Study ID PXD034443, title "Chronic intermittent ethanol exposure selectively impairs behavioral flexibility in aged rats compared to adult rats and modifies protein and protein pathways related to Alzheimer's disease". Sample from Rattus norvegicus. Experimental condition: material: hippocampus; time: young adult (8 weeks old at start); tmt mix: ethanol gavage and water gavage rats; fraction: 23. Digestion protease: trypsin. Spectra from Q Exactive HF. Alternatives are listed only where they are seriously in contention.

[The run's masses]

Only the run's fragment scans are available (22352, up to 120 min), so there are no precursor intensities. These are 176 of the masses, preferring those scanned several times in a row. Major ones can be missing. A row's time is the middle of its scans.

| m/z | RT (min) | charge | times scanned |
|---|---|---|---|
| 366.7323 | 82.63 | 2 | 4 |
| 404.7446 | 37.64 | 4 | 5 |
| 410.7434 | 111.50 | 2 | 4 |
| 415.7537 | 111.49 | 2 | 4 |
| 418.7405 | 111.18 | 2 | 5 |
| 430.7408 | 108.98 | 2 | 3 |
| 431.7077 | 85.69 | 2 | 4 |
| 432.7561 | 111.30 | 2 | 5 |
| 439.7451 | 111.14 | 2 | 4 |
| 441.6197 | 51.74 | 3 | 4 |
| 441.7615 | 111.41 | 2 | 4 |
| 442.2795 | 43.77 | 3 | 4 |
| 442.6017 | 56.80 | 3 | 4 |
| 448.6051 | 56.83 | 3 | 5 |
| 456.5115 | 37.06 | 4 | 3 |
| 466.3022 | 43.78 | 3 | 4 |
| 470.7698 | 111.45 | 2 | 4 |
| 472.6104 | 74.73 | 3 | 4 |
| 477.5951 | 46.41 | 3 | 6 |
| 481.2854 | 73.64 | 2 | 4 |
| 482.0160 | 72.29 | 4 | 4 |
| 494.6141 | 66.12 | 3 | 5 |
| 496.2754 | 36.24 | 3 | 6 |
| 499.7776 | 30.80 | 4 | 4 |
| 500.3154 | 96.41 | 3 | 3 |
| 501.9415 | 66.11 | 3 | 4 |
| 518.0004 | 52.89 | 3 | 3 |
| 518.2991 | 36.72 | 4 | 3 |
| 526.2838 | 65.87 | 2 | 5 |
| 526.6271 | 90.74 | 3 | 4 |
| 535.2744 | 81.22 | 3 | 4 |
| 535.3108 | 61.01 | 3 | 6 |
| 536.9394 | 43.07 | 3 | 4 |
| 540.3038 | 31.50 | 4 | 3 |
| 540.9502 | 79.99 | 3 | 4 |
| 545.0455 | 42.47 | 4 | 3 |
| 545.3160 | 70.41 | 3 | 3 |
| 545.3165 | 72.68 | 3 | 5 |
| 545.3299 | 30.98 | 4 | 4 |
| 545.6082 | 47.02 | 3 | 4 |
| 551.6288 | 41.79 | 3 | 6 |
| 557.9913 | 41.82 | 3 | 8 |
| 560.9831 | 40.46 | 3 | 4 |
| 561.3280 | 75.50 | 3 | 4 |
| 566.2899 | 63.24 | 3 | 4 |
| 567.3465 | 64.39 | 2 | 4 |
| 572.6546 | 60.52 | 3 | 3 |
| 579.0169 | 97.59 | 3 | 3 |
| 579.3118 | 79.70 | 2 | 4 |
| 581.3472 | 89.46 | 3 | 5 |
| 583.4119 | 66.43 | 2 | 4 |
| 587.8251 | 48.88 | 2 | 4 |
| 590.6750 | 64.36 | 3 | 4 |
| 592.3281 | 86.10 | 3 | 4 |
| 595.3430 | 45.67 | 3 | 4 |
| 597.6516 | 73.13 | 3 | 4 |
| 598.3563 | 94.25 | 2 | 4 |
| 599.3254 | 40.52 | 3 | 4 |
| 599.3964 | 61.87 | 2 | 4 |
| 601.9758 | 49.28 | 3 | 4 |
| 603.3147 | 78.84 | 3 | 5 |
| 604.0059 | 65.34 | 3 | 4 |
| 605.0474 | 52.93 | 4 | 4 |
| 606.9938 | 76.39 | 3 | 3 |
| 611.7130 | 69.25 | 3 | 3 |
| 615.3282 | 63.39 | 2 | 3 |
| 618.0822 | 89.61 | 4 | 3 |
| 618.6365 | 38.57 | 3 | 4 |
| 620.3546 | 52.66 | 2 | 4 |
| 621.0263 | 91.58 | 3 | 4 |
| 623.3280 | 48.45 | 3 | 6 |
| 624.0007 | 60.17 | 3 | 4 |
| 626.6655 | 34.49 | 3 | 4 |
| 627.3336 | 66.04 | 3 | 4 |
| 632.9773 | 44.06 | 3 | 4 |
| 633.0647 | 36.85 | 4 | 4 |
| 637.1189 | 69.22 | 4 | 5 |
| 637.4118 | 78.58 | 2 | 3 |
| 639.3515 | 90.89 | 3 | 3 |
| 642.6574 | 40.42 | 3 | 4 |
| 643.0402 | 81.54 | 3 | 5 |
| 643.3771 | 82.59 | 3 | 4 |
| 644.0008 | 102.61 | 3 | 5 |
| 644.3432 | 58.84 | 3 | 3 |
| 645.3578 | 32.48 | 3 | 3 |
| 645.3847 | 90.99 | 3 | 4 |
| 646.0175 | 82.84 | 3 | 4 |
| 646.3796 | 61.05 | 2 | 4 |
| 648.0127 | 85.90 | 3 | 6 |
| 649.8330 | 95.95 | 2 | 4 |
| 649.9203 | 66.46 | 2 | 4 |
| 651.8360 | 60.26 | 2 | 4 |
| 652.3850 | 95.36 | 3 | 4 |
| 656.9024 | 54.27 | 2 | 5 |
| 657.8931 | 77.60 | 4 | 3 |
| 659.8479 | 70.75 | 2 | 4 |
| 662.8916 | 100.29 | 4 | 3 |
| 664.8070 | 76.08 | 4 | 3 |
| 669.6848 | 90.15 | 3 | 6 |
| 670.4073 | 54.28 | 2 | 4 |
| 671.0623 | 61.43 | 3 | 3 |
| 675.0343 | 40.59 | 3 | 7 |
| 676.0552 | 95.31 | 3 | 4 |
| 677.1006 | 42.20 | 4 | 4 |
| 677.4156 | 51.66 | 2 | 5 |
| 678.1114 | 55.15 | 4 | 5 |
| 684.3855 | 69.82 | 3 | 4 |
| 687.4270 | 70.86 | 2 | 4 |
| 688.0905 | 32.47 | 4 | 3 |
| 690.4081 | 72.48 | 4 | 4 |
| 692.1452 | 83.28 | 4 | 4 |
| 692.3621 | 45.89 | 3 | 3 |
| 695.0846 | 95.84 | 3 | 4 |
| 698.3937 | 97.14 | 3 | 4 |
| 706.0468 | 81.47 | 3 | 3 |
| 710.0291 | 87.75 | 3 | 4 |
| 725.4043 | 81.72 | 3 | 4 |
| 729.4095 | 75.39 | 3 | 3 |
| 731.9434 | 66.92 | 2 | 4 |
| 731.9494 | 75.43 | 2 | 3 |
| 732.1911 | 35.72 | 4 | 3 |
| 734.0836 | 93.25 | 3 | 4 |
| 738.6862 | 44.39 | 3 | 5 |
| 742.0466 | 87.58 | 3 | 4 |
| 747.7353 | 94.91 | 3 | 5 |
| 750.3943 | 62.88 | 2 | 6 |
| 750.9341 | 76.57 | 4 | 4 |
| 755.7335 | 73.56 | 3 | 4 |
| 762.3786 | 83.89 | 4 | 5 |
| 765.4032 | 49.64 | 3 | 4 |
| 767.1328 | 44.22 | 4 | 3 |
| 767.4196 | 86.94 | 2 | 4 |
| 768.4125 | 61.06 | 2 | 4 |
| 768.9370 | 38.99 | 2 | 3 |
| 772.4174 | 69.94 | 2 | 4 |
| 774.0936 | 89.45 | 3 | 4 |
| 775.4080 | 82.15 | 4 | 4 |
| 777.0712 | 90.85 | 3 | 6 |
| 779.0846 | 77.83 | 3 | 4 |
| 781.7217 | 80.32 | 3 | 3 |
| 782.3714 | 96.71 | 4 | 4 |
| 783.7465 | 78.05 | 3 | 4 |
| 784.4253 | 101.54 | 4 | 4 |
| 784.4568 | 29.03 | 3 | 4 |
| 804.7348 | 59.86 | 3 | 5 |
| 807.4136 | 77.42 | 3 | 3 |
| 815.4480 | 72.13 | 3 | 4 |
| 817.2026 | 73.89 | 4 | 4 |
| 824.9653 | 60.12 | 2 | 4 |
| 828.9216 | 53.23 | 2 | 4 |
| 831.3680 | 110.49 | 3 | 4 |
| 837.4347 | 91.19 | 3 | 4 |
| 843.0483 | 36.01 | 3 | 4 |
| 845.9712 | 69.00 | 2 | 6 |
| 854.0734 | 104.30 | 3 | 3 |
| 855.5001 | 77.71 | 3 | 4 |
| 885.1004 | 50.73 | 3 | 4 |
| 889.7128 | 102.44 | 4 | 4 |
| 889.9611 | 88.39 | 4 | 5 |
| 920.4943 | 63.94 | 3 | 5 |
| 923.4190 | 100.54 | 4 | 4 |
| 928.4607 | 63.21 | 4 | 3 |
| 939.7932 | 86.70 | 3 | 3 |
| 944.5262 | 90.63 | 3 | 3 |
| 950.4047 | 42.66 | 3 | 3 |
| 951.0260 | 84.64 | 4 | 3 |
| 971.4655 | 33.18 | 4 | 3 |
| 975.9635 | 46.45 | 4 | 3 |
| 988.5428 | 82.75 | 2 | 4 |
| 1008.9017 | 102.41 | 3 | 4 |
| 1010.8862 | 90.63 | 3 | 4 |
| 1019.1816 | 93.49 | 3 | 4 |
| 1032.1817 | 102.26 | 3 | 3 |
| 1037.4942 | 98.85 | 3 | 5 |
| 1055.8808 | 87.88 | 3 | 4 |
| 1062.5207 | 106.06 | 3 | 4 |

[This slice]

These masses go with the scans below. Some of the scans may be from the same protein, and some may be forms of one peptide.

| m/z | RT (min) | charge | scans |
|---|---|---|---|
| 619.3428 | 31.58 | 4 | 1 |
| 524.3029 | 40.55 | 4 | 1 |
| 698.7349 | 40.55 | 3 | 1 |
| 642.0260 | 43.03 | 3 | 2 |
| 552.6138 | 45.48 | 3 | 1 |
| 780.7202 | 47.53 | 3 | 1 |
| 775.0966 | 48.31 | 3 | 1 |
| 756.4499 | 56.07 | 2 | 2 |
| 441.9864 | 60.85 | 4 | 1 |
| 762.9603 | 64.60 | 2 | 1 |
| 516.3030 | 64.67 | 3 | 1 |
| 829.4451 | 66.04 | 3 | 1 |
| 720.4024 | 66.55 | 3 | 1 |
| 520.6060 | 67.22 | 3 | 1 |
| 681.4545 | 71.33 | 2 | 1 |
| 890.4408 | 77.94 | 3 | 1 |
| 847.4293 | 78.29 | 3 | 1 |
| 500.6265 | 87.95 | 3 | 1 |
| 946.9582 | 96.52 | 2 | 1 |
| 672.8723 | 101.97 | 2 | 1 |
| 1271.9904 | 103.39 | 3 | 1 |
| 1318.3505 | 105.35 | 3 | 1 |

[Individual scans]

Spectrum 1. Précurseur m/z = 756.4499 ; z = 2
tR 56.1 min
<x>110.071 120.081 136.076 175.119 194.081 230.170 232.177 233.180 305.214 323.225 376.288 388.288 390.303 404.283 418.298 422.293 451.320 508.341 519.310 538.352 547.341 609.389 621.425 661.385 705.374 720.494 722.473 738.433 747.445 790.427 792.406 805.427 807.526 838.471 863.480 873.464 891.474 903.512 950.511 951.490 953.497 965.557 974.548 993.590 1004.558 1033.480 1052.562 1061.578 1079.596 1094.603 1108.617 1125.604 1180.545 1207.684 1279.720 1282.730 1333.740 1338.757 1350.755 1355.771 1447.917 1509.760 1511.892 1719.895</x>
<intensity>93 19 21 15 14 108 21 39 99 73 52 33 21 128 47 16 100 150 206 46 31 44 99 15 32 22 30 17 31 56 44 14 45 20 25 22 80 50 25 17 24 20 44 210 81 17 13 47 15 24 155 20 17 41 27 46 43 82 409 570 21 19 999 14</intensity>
Best candidate: [+304.2071]-LENELASK[+304.2071], probability 90%
Protein: Liprin-alpha-3 (Ppfia3, Q91Z79)
Fragment assignments: 305.214 [intact tag], 390.303 [a1], 418.298 [b1], 451.320 [y1], 538.352 [y2], 547.341 [b2], 609.389 [y3], 661.385 [b3], 722.473 [y4], 747.445 [precursor-18^2], 790.427 [b4], 903.512 [b5], 965.557 [y6], 974.548 [b6], 1061.578 [b7], 1094.603 [y7], 1511.892 [precursor]

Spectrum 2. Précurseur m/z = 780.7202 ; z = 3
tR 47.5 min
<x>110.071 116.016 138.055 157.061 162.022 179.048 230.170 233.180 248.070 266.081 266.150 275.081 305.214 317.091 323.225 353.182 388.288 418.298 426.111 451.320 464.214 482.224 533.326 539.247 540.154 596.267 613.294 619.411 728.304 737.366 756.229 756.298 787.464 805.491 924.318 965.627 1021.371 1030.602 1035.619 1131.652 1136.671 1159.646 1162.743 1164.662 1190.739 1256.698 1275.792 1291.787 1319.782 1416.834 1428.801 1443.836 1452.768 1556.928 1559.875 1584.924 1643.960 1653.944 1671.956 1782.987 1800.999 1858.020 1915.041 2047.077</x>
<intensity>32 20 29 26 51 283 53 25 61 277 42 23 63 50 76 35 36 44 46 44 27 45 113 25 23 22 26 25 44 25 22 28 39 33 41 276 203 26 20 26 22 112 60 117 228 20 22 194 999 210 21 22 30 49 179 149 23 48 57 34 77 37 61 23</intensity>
Best candidate: [+304.2071]-LDK[+304.2071]PQEPPASEGGC[+57.0215]SC[+57.0215], probability 99%
Protein: Ras-related protein Rab-6B (Rab6b, A0A0G2JT78)
Fragment assignments: 179.048 [y1], 248.070 [y2-18], 266.081 [y2], 266.150 [int. PPA], 275.081 [int. GGC[+57.0215]], 305.214 [intact tag], 353.182 [int. PPAS], 418.298 [b1], 426.111 [y3], 482.224 [int. PPASE], 533.326 [b2], 539.247 [int. PPASEG], 540.154 [y5], 756.229 [y7], 787.464 [int. K[+304.2071]PQE], 924.318 [y9], 965.627 [b3], 1021.371 [y10], 1162.743 [a5], 1190.739 [b5], 1291.787 [a6], 1319.782 [b6], 1416.834 [b7], 1556.928 [a9], 1584.924 [b9], 1643.960 [a10], 1653.944 [b10-18], 1671.956 [b10], 1782.987 [b11-18], 1800.999 [b11], 1858.020 [b12], 1915.041 [b13]

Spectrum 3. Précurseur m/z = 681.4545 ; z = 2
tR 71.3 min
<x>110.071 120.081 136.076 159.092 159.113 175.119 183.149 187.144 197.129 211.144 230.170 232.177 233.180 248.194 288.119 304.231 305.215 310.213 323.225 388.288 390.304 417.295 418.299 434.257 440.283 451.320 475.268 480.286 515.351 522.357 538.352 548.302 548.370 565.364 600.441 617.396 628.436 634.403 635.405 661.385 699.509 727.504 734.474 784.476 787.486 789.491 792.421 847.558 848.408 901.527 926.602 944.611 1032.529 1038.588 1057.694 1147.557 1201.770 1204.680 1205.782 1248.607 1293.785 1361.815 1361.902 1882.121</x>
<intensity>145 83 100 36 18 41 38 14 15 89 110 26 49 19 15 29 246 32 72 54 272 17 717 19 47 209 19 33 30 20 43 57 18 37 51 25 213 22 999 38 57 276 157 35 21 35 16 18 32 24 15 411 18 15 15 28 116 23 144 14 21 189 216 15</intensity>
Best candidate: [+304.2071]-LPLVPSK[+304.2071], probability 99%
Protein: Adenylate cyclase type 3 (Adcy3, P21932)
Fragment assignments: 183.149 [int. PL-28], 197.129 [int. VP], 211.144 [int. PL], 305.215 [intact tag], 310.213 [int. PLV], 390.304 [a1], 418.299 [b1], 451.320 [y1], 515.351 [b2], 538.352 [y2], 600.441 [a3], 617.396 [y3-18], 628.436 [b3], 635.405 [y3], 699.509 [a4], 727.504 [b4], 734.474 [y4], 847.558 [y5], 926.602 [y6-18], 944.611 [y6], 1361.902 [precursor]

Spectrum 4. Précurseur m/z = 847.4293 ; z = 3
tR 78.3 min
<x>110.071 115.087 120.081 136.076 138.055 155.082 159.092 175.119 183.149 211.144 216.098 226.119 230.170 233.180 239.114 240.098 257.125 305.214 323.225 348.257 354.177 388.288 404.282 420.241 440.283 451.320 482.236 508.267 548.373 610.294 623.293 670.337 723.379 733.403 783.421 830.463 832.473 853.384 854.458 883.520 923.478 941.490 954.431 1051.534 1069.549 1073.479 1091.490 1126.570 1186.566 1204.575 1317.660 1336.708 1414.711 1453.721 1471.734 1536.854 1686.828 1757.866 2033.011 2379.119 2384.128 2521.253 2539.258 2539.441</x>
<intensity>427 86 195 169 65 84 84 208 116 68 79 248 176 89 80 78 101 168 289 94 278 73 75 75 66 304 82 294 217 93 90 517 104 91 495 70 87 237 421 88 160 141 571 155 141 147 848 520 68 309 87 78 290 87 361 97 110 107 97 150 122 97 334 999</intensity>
Best candidate: [+304.2071]-DSYIASQGPLLHTTEDFWR, probability 99%
Protein: Receptor-type tyrosine-protein phosphatase alpha (Ptpra, Q03348)
Fragment assignments: 110.071 [H immonium], 120.081 [F immonium], 136.076 [Y immonium], 155.082 [int. GP], 159.092 [W immonium], 175.119 [y1], 183.149 [int. PL-28], 211.144 [int. PL], 216.098 [int. SQ], 239.114 [int. HT], 305.214 [intact tag], 420.241 [b1], 508.267 [y3], 623.293 [y4], 670.337 [b3], 783.421 [b4], 853.384 [y6], 854.458 [b5], 923.478 [b6-18], 941.490 [b6], 954.431 [y7], 1051.534 [b7-18], 1069.549 [b7], 1073.479 [y8-18], 1091.490 [y8], 1126.570 [b8], 1186.566 [y9-18], 1204.575 [y9], 1317.660 [y10], 1336.708 [b10], 1414.711 [y11], 1453.721 [y12-18], 1471.734 [y12], 1686.828 [y14], 1757.866 [y15], 2033.011 [b16]

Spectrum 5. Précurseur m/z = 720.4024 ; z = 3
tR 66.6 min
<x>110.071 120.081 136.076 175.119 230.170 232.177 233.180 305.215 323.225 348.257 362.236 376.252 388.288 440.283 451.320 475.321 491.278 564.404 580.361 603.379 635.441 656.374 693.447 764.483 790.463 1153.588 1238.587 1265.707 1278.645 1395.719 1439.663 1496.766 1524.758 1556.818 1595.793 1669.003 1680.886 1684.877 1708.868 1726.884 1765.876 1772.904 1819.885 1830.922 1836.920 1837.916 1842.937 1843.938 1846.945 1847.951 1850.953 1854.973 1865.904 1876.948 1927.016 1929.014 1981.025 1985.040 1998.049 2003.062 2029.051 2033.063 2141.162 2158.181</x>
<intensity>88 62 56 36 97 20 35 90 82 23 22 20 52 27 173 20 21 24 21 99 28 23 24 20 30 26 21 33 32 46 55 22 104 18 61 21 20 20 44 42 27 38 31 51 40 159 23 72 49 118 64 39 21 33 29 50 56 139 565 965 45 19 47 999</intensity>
Best candidate: [+304.2071]-GLQGTNQQLEEALK[+304.2071] with a sodium ion in place of a proton (+21.982 Da) (unlocalised), probability 40%
Protein: Guanosine-3',5'-bis(diphosphate) 3'-pyrophosphohydrolase MESH1 (Hddc3, A0A8I5ZQC5), if the peptide is right
Fragment assignments: 305.215 [intact tag], 362.236 [b1], 451.320 [y1], 475.321 [b2], 564.404 [y2], 603.379 [b3], 635.441 [y3], 764.483 [y4], 1395.719 [b10], 1496.766 [a11], 1524.758 [b11], 1556.818 [y11], 1595.793 [b12], 1680.886 [a13], 1684.877 [y12], 1708.868 [b13]

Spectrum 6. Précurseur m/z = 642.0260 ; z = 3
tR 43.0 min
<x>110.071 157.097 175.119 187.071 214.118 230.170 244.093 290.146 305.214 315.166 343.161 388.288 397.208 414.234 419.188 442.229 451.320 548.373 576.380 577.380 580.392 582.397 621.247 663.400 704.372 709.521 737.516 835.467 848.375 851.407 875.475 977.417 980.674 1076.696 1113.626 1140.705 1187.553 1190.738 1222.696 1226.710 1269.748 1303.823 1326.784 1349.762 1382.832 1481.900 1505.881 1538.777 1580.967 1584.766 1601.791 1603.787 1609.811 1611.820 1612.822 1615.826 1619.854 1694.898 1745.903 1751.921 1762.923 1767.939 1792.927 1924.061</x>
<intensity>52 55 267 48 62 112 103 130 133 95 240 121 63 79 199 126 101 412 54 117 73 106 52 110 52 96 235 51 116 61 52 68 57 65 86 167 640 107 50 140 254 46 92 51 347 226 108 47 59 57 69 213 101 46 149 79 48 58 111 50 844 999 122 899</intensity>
Best candidate: [+304.2071]-K[+304.2071]PLENLSDEDR, probability 99%
Protein: Formin-like 2 (Fmnl2, A0ABK0LBX3)
Fragment assignments: 175.119 [y1], 290.146 [y2], 305.214 [intact tag], 315.166 [int. NLS], 419.188 [y3], 621.247 [y5], 709.521 [a1], 737.516 [b1], 848.375 [y7], 875.475 [b10^2], 977.417 [y8], 1076.696 [b4], 1187.553 [y10], 1190.738 [b5], 1303.823 [b6], 1505.881 [b8], 1924.061 [precursor]

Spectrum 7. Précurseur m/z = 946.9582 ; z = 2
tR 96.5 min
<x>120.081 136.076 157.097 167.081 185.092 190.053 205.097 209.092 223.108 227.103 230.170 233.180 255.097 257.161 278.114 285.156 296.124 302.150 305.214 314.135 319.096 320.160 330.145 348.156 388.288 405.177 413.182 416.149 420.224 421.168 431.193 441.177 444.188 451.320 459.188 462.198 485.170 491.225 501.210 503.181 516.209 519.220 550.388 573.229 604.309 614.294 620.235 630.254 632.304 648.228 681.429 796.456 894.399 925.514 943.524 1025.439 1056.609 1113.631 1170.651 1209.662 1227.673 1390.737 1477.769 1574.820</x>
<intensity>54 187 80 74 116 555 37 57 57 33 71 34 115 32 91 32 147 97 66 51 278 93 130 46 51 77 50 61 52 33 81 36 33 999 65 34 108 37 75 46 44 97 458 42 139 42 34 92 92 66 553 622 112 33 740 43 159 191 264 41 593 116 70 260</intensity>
Best candidate: [+42.0106]-M[+15.9949]EPSYGGGLFDMVK[+304.2071], probability 99%
Protein: Auxilin (Dnajc6, A0A8I6AMT9)
Fragment assignments: 120.081 [F immonium], 136.076 [Y immonium], 157.097 [int. PS-28], 167.081 [int. PS-18], 185.092 [int. PS], 190.053 [b1], 209.092 [int. EP-18], 227.103 [int. EP], 255.097 [b2-64], 278.114 [int. YGG], 285.156 [int. GGGL], 296.124 [int. EPS-18], 305.214 [intact tag], 314.135 [int. EPS], 319.096 [b2], 330.145 [int. PSY-18], 348.156 [int. PSY], 405.177 [int. PSYG], 416.149 [b3], 451.320 [y1], 462.198 [int. PSYGG], 485.170 [b4-18], 503.181 [b4], 519.220 [int. PSYGGG], 550.388 [y2], 648.228 [b5-18], 681.429 [y3], 796.456 [y4], 925.514 [y5-18], 943.524 [y5], 1056.609 [y6], 1113.631 [y7], 1170.651 [y8], 1209.662 [y9-18], 1227.673 [y9], 1390.737 [y10], 1477.769 [y11], 1574.820 [y12]

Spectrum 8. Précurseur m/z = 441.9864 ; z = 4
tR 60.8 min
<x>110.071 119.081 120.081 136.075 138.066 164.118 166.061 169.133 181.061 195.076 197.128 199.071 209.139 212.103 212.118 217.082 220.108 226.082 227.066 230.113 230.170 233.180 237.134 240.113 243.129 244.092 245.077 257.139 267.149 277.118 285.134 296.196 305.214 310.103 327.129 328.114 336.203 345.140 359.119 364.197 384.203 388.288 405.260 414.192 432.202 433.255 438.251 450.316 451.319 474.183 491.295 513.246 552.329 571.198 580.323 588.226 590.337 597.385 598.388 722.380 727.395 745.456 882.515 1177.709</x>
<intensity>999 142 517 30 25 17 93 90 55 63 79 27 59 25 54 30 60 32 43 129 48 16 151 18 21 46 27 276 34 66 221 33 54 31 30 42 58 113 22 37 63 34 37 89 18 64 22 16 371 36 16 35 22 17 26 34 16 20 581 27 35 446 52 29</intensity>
Best candidate: unassigned

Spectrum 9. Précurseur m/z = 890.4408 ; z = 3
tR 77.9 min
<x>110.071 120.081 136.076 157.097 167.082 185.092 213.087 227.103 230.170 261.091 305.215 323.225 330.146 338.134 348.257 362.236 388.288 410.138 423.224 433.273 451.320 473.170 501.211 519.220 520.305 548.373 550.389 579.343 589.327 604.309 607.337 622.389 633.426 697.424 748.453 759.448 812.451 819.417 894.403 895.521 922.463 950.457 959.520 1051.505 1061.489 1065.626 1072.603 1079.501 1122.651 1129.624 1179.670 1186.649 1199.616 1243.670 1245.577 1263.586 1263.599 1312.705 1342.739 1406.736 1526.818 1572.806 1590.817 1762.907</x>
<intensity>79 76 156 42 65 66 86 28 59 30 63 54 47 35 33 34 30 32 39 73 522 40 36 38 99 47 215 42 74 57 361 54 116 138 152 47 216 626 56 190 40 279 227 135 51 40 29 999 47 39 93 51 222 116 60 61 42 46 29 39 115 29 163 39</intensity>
Best candidate: [+304.2071]-GASSPDMEPSYGGGLFDM[+15.9949]VK[+304.2071], probability 99%
Protein: Auxilin (Dnajc6, A0A8I6AMT9)
Fragment assignments: 120.081 [F immonium], 136.076 [Y immonium], 157.097 [int. SP-28], 167.082 [int. SP-18], 185.092 [int. SP], 213.087 [int. PD], 227.103 [int. EP], 261.091 [int. ME], 305.215 [intact tag], 362.236 [b1], 410.138 [int. FDM[+15.9949]], 433.273 [b2], 451.320 [y1], 473.170 [int. PDME], 519.220 [int. PSYGGG], 520.305 [b3], 550.389 [y2], 579.343 [a4], 589.327 [b4-18], 607.337 [b4], 633.426 [y3-64], 697.424 [y3], 748.453 [y4-64], 812.451 [y4], 819.417 [b6], 895.521 [y5-64], 922.463 [a7], 950.457 [b7], 959.520 [y5], 1051.505 [a8], 1061.489 [b8-18], 1065.626 [y7-64], 1072.603 [y6], 1079.501 [b8], 1122.651 [y8-64], 1129.624 [y7], 1179.670 [y9-64], 1186.649 [y8], 1243.670 [y9], 1245.577 [b10-18], 1263.586 [b10], 1342.739 [y10-64], 1406.736 [y10], 1526.818 [y12-64], 1572.806 [y12-18], 1590.817 [y12]

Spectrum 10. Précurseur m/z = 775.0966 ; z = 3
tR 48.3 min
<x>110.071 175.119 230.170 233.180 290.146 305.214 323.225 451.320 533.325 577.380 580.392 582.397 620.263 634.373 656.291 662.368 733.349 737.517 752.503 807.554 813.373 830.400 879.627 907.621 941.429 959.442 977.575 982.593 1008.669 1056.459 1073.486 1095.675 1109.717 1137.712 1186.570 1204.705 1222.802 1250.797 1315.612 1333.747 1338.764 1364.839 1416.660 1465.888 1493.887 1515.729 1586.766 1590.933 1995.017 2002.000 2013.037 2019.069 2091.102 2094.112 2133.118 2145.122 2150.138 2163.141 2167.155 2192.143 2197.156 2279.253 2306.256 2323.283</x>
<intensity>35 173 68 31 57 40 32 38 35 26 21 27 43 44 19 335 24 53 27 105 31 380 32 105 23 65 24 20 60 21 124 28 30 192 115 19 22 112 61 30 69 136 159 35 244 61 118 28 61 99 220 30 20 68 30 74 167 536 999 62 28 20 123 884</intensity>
Best candidate: [+304.2071]-K[+304.2071]AVTELNEPLSNEDR, probability 99%
Protein: 14-3-3 protein eta (Ywhah, P68511)
Fragment assignments: 175.119 [y1], 290.146 [y2], 305.214 [intact tag], 620.263 [y5], 656.291 [int. PLSNED], 733.349 [y6], 737.517 [b1], 813.373 [y7-17], 830.400 [y7], 879.627 [a3], 907.621 [b3], 941.429 [y8-18], 959.442 [y8], 1008.669 [b4], 1056.459 [y9-17], 1073.486 [y9], 1109.717 [a5], 1137.712 [b5], 1186.570 [y10], 1222.802 [a6], 1250.797 [b6], 1315.612 [y11], 1364.839 [b7], 1416.660 [y12], 1465.888 [a8], 1493.887 [b8], 1515.729 [y13], 1586.766 [y14], 1590.933 [b9], 2323.283 [precursor]

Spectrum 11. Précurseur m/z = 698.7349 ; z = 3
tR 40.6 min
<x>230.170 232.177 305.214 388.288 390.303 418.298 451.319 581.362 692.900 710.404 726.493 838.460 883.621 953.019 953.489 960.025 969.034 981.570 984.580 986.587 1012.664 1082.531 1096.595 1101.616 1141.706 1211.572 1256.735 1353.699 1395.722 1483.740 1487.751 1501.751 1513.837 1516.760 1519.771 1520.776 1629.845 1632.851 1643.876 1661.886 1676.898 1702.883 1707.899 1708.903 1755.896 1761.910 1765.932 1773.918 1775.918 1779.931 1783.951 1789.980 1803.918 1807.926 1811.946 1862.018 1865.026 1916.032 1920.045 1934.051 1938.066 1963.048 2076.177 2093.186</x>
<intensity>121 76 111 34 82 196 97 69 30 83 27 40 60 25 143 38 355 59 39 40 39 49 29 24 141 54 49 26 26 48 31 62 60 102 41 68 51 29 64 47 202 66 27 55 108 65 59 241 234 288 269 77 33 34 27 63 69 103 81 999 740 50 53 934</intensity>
Best candidate: [+304.2071]-IYEQDEEK[+304.2071]K[+304.2071], probability 99%
Protein: Glyoxalase domain-containing protein 4 (Glod4, Q5I0D1)
Fragment assignments: 305.214 [intact tag], 390.303 [a1], 418.298 [b1], 451.319 [y1], 581.362 [b2], 692.900 [y6^2], 710.404 [b3], 838.460 [b4], 883.621 [y2], 953.489 [b5], 1012.664 [y3], 1082.531 [b6], 1141.706 [y4], 1211.572 [b7], 1256.735 [y5], 1513.837 [y7], 1643.876 [b8], 1676.898 [y8]

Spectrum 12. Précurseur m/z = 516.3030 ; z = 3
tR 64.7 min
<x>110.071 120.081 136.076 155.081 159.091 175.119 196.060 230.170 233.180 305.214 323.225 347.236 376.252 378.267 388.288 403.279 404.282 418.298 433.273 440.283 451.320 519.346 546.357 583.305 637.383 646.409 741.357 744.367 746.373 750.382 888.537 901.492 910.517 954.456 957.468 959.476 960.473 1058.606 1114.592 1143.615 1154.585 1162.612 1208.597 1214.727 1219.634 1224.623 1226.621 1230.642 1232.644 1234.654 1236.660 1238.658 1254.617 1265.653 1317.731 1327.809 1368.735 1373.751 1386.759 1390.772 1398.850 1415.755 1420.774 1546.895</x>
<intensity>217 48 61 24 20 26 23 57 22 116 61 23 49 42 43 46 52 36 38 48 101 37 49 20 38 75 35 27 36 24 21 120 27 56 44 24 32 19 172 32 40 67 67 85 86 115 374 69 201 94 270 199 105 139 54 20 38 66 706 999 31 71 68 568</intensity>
Best candidate: no confident match

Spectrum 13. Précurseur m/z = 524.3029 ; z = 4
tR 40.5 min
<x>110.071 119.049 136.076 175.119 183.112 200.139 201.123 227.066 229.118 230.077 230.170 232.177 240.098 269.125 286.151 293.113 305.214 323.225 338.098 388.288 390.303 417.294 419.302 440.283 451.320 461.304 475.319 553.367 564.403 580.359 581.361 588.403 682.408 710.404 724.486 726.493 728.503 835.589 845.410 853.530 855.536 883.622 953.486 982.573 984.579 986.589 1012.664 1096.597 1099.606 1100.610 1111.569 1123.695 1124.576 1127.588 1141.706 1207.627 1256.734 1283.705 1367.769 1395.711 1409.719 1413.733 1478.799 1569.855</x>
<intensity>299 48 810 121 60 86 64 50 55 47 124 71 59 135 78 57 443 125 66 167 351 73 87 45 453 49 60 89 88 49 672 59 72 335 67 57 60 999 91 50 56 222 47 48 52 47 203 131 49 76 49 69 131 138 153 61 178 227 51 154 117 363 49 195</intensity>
Same neutral mass as scan 11, at another charge and at about the same time. The peaks in common include scan 11's b2, b3, b5, y1, y2, y3, y4 and y5.
Best candidate: [+304.2071]-IYEQDEEK[+304.2071]K[+304.2071], probability 99%
Protein: Glyoxalase domain-containing protein 4 (Glod4, Q5I0D1)
Fragment assignments: 136.076 [Y immonium], 305.214 [intact tag], 390.303 [a1], 451.320 [y1], 553.367 [a2], 581.361 [b2], 682.408 [a3], 710.404 [b3], 883.622 [y2], 953.486 [b5], 1012.664 [y3], 1123.695 [y4-18], 1141.706 [y4], 1256.734 [y5], 1367.769 [y6-17]

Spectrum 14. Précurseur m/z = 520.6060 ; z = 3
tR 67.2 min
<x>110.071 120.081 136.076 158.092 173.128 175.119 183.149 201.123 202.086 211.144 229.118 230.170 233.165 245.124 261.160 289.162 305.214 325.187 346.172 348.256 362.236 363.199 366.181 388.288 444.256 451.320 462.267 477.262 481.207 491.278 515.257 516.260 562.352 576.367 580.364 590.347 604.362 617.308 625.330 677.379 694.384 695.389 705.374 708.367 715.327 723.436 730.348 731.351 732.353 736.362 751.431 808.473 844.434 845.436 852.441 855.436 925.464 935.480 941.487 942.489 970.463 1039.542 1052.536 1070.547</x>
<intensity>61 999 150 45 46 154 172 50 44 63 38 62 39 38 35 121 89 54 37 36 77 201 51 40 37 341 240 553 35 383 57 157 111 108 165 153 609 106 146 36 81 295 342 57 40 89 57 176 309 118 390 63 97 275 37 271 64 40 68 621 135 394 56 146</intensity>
Best candidate: [+304.2071]-GDLDFT[-18.0106]YVTSR, probability 90%
Protein: Auxilin (Dnajc6, A0A8I6AMT9)
Fragment assignments: 120.081 [F immonium], 136.076 [Y immonium], 158.092 [y1-17], 175.119 [y1], 245.124 [y2-17], 305.214 [intact tag], 346.172 [y3-17], 362.236 [b1], 363.199 [y3], 444.256 [y4-18], 462.267 [y4], 477.262 [b2], 562.352 [a3], 590.347 [b3], 625.330 [y5], 677.379 [a4], 705.374 [b4], 708.367 [y6], 852.441 [b5], 855.436 [y7], 935.480 [b6], 970.463 [y8]

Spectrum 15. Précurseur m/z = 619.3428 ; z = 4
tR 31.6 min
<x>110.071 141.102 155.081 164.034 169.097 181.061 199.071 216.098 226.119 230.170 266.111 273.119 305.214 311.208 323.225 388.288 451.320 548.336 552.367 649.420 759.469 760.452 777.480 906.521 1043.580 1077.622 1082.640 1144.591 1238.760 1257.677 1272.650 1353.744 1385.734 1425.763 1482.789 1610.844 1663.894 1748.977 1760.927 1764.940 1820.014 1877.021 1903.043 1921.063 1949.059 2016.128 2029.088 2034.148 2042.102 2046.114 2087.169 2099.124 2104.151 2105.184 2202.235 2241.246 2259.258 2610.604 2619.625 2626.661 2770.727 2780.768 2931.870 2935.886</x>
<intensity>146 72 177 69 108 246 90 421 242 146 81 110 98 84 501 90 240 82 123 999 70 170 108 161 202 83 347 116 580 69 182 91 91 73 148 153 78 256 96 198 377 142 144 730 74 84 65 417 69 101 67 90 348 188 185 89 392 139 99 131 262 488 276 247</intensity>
Best candidate: [+304.2071]-SQGPALTASQSVHEQPTK[+304.2071], probability 90%
Protein: non-specific serine/threonine protein kinase (Tnik, A0A0G2K490)
Fragment assignments: 110.071 [H immonium], 305.214 [intact tag], 451.320 [y1], 552.367 [y2], 649.420 [y3], 759.469 [y4-18], 760.452 [y4-17], 777.480 [y4], 906.521 [y5], 1043.580 [y6]

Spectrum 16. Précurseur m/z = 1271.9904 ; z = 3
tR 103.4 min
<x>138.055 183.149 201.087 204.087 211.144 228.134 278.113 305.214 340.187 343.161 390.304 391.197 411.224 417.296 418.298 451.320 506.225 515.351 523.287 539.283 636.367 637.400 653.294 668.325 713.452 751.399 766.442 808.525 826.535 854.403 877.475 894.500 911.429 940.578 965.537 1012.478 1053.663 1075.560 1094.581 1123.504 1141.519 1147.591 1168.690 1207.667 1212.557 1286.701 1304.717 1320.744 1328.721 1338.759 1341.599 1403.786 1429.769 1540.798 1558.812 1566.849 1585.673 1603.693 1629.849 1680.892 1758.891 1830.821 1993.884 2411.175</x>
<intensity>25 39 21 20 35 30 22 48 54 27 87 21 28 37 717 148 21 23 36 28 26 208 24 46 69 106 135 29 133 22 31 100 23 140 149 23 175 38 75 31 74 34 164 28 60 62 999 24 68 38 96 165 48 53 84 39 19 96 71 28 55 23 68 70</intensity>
Best candidate: [+304.2071]-LPPTLNLDC[+57.0215]TEAEFDLNYVPLEAQEWK[+304.2071], probability 99%
Protein: 3-oxoacyl-[acyl-carrier-protein] synthase, mitochondrial (Oxsm, G3V6R7)
Fragment assignments: 183.149 [int. PL-28], 201.087 [int. EA], 211.144 [int. PL], 228.134 [int. LN], 278.113 [int. NY], 305.214 [intact tag], 340.187 [int. PLE], 343.161 [int. NLD], 390.304 [a1], 391.197 [int. LNY], 411.224 [int. PLEA], 418.298 [b1], 451.320 [y1], 506.225 [int. DLNY], 515.351 [b2], 523.287 [int. PPTLN], 539.283 [y6-17^2], 637.400 [y2], 668.325 [int. PLEAQE], 713.452 [b4], 766.442 [y3], 808.525 [b5-18], 826.535 [b5], 877.475 [y4-17], 894.500 [y4], 940.578 [b6], 965.537 [y5], 1053.663 [b7], 1094.581 [y6], 1168.690 [b8], 1207.667 [y7], 1286.701 [y8-18], 1304.717 [y8], 1328.721 [b9], 1403.786 [y9], 1429.769 [b10], 1540.798 [b11-18], 1558.812 [b11], 1566.849 [y10], 1629.849 [b12], 1680.892 [y11], 1758.891 [b13], 2411.175 [b18]

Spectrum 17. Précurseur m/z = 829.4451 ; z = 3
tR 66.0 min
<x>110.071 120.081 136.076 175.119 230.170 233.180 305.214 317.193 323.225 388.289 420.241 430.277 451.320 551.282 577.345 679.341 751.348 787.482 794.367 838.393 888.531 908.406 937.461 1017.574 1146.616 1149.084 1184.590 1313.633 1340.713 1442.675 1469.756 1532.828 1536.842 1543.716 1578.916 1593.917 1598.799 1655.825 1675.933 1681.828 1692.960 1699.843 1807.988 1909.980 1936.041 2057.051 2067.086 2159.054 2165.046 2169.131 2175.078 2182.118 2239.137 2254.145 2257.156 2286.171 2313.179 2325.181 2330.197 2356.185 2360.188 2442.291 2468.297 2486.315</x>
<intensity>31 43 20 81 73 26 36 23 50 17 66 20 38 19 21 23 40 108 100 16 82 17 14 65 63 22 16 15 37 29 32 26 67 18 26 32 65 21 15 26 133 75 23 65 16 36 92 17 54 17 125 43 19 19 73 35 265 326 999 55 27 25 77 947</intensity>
Best candidate: [+304.2071]-DMQDNK[+304.2071]EETPLFLAAR, probability 99%
Protein: Neurogenic locus notch homolog protein 2 (Notch2, Q9QW30)
Fragment assignments: 120.081 [F immonium], 175.119 [y1], 305.214 [intact tag], 317.193 [y3], 420.241 [b1], 430.277 [y4], 551.282 [b2], 577.345 [y5], 679.341 [b3], 787.482 [y7], 794.367 [b4], 888.531 [y8], 908.406 [b5], 1017.574 [y9], 1146.616 [y10], 1340.713 [b6], 1469.756 [b7], 1578.916 [y11], 1598.799 [b8], 1675.933 [y12-17], 1681.828 [b9-18], 1692.960 [y12], 1699.843 [b9], 1807.988 [y13], 1909.980 [b11], 1936.041 [y14], 2057.051 [b12], 2067.086 [y15], 2486.315 [precursor]

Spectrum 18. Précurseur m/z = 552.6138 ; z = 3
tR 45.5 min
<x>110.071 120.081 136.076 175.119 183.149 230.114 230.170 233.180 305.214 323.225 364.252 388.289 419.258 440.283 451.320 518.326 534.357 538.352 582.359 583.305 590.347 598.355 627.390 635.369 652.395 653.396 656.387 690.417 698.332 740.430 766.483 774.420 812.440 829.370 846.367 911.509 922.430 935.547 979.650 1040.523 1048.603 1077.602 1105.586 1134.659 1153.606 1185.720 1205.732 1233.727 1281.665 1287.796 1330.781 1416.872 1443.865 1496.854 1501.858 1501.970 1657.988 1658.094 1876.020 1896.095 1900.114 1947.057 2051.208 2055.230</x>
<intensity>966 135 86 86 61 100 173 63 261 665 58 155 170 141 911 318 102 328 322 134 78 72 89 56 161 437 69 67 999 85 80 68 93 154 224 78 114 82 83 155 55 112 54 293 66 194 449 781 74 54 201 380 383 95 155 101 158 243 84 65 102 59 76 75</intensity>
Best candidate: [+304.2071]-YDDM[+15.9949]ASAMK[+304.2071], probability 98%
Protein: 14-3-3 protein eta (Ywhah, P68511)
Fragment assignments: 136.076 [Y immonium], 230.114 [int. ASA], 305.214 [intact tag], 440.283 [a1], 451.320 [y1], 582.359 [y2], 583.305 [b2], 653.396 [y3], 698.332 [b3], 740.430 [y4]

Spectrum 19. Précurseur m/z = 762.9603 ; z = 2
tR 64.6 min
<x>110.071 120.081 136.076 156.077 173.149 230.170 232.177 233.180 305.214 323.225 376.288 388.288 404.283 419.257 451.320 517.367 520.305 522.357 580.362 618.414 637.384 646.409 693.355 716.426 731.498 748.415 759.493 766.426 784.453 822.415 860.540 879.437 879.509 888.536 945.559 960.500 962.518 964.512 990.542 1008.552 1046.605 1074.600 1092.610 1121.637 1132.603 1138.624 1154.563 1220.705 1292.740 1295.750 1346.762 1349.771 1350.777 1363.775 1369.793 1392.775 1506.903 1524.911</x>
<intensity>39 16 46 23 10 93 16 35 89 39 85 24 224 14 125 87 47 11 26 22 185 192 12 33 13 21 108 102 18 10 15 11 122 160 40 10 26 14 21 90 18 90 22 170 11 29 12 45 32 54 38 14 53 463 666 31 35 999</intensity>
Best candidate: [+304.2071]-VLELEGEK[+304.2071], probability 99%
Protein: COP9 signalosome complex subunit 2 (Cops2, P61203)
Fragment assignments: 305.214 [intact tag], 376.288 [a1], 404.283 [b1], 451.320 [y1], 517.367 [b2], 580.362 [y2], 618.414 [a3], 637.384 [y3], 646.409 [b3], 731.498 [a4], 748.415 [y4-18], 759.493 [b4], 766.426 [y4], 860.540 [a5], 879.509 [y5], 888.536 [b5], 945.559 [b6], 990.542 [y6-18], 1008.552 [y6], 1046.605 [a7], 1074.600 [b7], 1121.637 [y7], 1524.911 [precursor]

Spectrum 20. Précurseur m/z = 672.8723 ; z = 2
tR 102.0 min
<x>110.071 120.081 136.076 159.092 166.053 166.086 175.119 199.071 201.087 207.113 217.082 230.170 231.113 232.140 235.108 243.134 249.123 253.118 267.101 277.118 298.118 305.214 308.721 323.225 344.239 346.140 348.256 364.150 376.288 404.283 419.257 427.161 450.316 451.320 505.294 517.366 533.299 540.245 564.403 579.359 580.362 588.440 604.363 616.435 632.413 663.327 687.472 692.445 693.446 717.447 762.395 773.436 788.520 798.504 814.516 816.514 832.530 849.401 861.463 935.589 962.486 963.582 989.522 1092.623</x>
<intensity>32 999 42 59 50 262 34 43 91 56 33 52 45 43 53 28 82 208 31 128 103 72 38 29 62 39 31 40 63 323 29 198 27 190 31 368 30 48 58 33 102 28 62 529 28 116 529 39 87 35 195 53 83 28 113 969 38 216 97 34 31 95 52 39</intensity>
Best candidate: [+304.2071]-VIVAEFESF, probability 99%
Protein: DNA repair nuclease/redox regulator APEX1 (Apex1, P43138)
Fragment assignments: 120.081 [F immonium], 166.086 [y1], 199.071 [int. ES-18], 201.087 [int. AE], 217.082 [int. ES], 235.108 [y2-18], 249.123 [int. EF-28], 253.118 [y2], 277.118 [int. EF], 305.214 [intact tag], 364.150 [y3-18], 376.288 [a1], 404.283 [b1], 517.366 [b2], 588.440 [a3], 616.435 [b3], 687.472 [b4], 788.520 [a5], 798.504 [b5-18], 816.514 [b5], 935.589 [a6], 963.582 [b6], 1092.623 [b7]

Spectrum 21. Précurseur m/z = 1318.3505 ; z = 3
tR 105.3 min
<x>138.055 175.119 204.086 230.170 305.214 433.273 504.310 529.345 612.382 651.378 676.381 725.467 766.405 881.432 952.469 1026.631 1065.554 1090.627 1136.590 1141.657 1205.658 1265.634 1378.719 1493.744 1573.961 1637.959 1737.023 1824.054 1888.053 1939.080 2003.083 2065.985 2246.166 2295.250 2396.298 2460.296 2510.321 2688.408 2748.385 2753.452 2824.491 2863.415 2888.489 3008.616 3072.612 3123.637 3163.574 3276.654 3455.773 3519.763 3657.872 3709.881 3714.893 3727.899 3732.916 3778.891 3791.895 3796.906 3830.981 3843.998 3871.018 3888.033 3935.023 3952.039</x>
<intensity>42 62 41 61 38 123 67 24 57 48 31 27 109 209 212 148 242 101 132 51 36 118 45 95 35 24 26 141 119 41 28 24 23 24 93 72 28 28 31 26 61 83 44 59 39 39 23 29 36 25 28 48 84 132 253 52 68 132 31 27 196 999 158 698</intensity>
Best candidate: [+304.2071]-QAFDDAIAELDTLNEDSYK[+304.2071]DSTLIM[+15.9949]QLLR, probability 99%
Protein: 14-3-3 protein eta (Ywhah, P68511)
Fragment assignments: 175.119 [y1], 305.214 [intact tag], 433.273 [b1], 504.310 [b2], 529.345 [y4], 612.382 [y5-64], 651.378 [b3], 676.381 [y5], 725.467 [y6-64], 766.405 [b4], 881.432 [b5], 952.469 [b6], 1026.631 [y9-64], 1065.554 [b7], 1090.627 [y9], 1136.590 [b8], 1141.657 [y10-64], 1205.658 [y10], 1265.634 [b9], 1378.719 [b10], 1493.744 [b11], 1573.961 [y11-64], 1637.959 [y11], 1737.023 [y12-64], 1824.054 [y13-64], 1888.053 [y13], 1939.080 [y14-64], 2003.083 [y14], 2065.985 [b16], 2246.166 [y16], 2295.250 [y17-64], 2396.298 [y18-64], 2460.296 [y18], 2688.408 [y20], 2748.385 [b19], 2753.452 [y21-64], 2824.491 [y22-64], 2863.415 [b20], 2888.489 [y22], 3008.616 [y24-64], 3072.612 [y24], 3123.637 [y25-64], 3778.891 [b28]

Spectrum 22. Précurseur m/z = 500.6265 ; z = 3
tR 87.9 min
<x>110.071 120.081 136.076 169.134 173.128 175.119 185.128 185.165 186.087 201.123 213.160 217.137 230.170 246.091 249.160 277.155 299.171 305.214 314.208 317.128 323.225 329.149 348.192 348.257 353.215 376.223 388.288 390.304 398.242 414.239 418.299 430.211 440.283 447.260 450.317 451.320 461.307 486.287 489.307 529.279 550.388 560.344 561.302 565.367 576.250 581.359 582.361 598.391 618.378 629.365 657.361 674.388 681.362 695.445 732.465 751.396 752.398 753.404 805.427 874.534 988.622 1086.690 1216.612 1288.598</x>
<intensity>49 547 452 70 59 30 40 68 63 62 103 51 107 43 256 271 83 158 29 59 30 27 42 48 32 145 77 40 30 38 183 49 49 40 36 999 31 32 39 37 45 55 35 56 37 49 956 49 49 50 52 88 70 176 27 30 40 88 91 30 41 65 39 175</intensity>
Best candidate: YLVLANMLMK[+304.2071], probability 99%
Protein: COP9 signalosome complex subunit 2 (Cops2, P61203)
Fragment assignments: 136.076 [Y immonium], 185.128 [int. LA], 185.165 [int. LV-28], 186.087 [int. AN], 213.160 [int. LV], 246.091 [int. NM], 249.160 [a2], 277.155 [b2], 299.171 [int. LAN], 305.214 [intact tag], 317.128 [int. ANM], 376.223 [b3], 398.242 [int. VLAN], 430.211 [int. LANM], 451.320 [y1], 489.307 [b4], 560.344 [b5], 582.361 [y2], 657.361 [b6-17], 674.388 [b6], 695.445 [y3], 805.427 [b7]

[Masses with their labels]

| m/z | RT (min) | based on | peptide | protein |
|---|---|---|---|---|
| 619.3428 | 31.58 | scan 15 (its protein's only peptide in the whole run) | [+304.2071]-SQGPALTASQSVHEQPTK[+304.2071] | Tnik (rests on one peptide) |
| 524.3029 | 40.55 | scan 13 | [+304.2071]-IYEQDEEK[+304.2071]K[+304.2071] | Glod4 |
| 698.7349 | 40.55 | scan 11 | [+304.2071]-IYEQDEEK[+304.2071]K[+304.2071] | Glod4 |
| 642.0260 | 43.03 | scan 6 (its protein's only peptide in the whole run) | [+304.2071]-K[+304.2071]PLENLSDEDR | Fmnl2 (rests on one peptide) |
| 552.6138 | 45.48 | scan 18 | [+304.2071]-YDDM[+15.9949]ASAMK[+304.2071] | Ywhah |
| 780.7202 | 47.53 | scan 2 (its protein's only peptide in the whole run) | [+304.2071]-LDK[+304.2071]PQEPPASEGGC[+57.0215]SC[+57.0215] | Rab6b (rests on one peptide) |
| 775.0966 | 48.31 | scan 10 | [+304.2071]-K[+304.2071]AVTELNEPLSNEDR | Ywhah |
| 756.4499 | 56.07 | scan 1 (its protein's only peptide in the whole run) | [+304.2071]-LENELASK[+304.2071] | Ppfia3 (rests on one peptide) |
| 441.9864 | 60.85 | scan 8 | unlabelled | - |
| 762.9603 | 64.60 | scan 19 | [+304.2071]-VLELEGEK[+304.2071] | Cops2 |
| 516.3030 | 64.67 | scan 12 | unlabelled | - |
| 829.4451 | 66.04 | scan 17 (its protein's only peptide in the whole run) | [+304.2071]-DMQDNK[+304.2071]EETPLFLAAR | Notch2 (rests on one peptide) |
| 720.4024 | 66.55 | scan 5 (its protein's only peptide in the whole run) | [+304.2071]-GLQGTNQQLEEALK[+304.2071], carrying a sodium ion in place of a proton (+21.982 Da) at an undetermined site (only a guess) | Hddc3, if the peptide is right (rests on one peptide) |
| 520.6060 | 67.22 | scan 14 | [+304.2071]-GDLDFT[-18.0106]YVTSR | Dnajc6 |
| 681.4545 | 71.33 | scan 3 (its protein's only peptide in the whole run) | [+304.2071]-LPLVPSK[+304.2071] | Adcy3 (rests on one peptide) |
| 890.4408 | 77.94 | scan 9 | [+304.2071]-GASSPDMEPSYGGGLFDM[+15.9949]VK[+304.2071] | Dnajc6 |
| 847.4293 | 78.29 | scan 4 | [+304.2071]-DSYIASQGPLLHTTEDFWR | Ptpra |
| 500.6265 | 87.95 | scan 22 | YLVLANMLMK[+304.2071] | Cops2 |
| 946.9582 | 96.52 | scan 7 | [+42.0106]-M[+15.9949]EPSYGGGLFDMVK[+304.2071] | Dnajc6 |
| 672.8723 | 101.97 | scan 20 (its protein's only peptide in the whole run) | [+304.2071]-VIVAEFESF | Apex1 (rests on one peptide) |
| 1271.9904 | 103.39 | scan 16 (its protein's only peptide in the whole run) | [+304.2071]-LPPTLNLDC[+57.0215]TEAEFDLNYVPLEAQEWK[+304.2071] | Oxsm (rests on one peptide) |
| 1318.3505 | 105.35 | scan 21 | [+304.2071]-QAFDDAIAELDTLNEDSYK[+304.2071]DSTLIM[+15.9949]QLLR | Ywhah |

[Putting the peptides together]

- Scans 7, 9 and 14: 3 peptides of Auxilin (Dnajc6, A0A8I6AMT9). These scans cover residues 63-82 and 117-127 of its 968 residues.
- Scans 10, 18 and 21: 3 peptides of 14-3-3 protein eta (Ywhah, P68511). These scans cover residues 20-42 and 199-227 of its 246 residues.
- Scans 19 and 22: 2 peptides of COP9 signalosome complex subunit 2 (Cops2, P61203). These scans cover residues 57-64 and 279-288 of its 443 residues.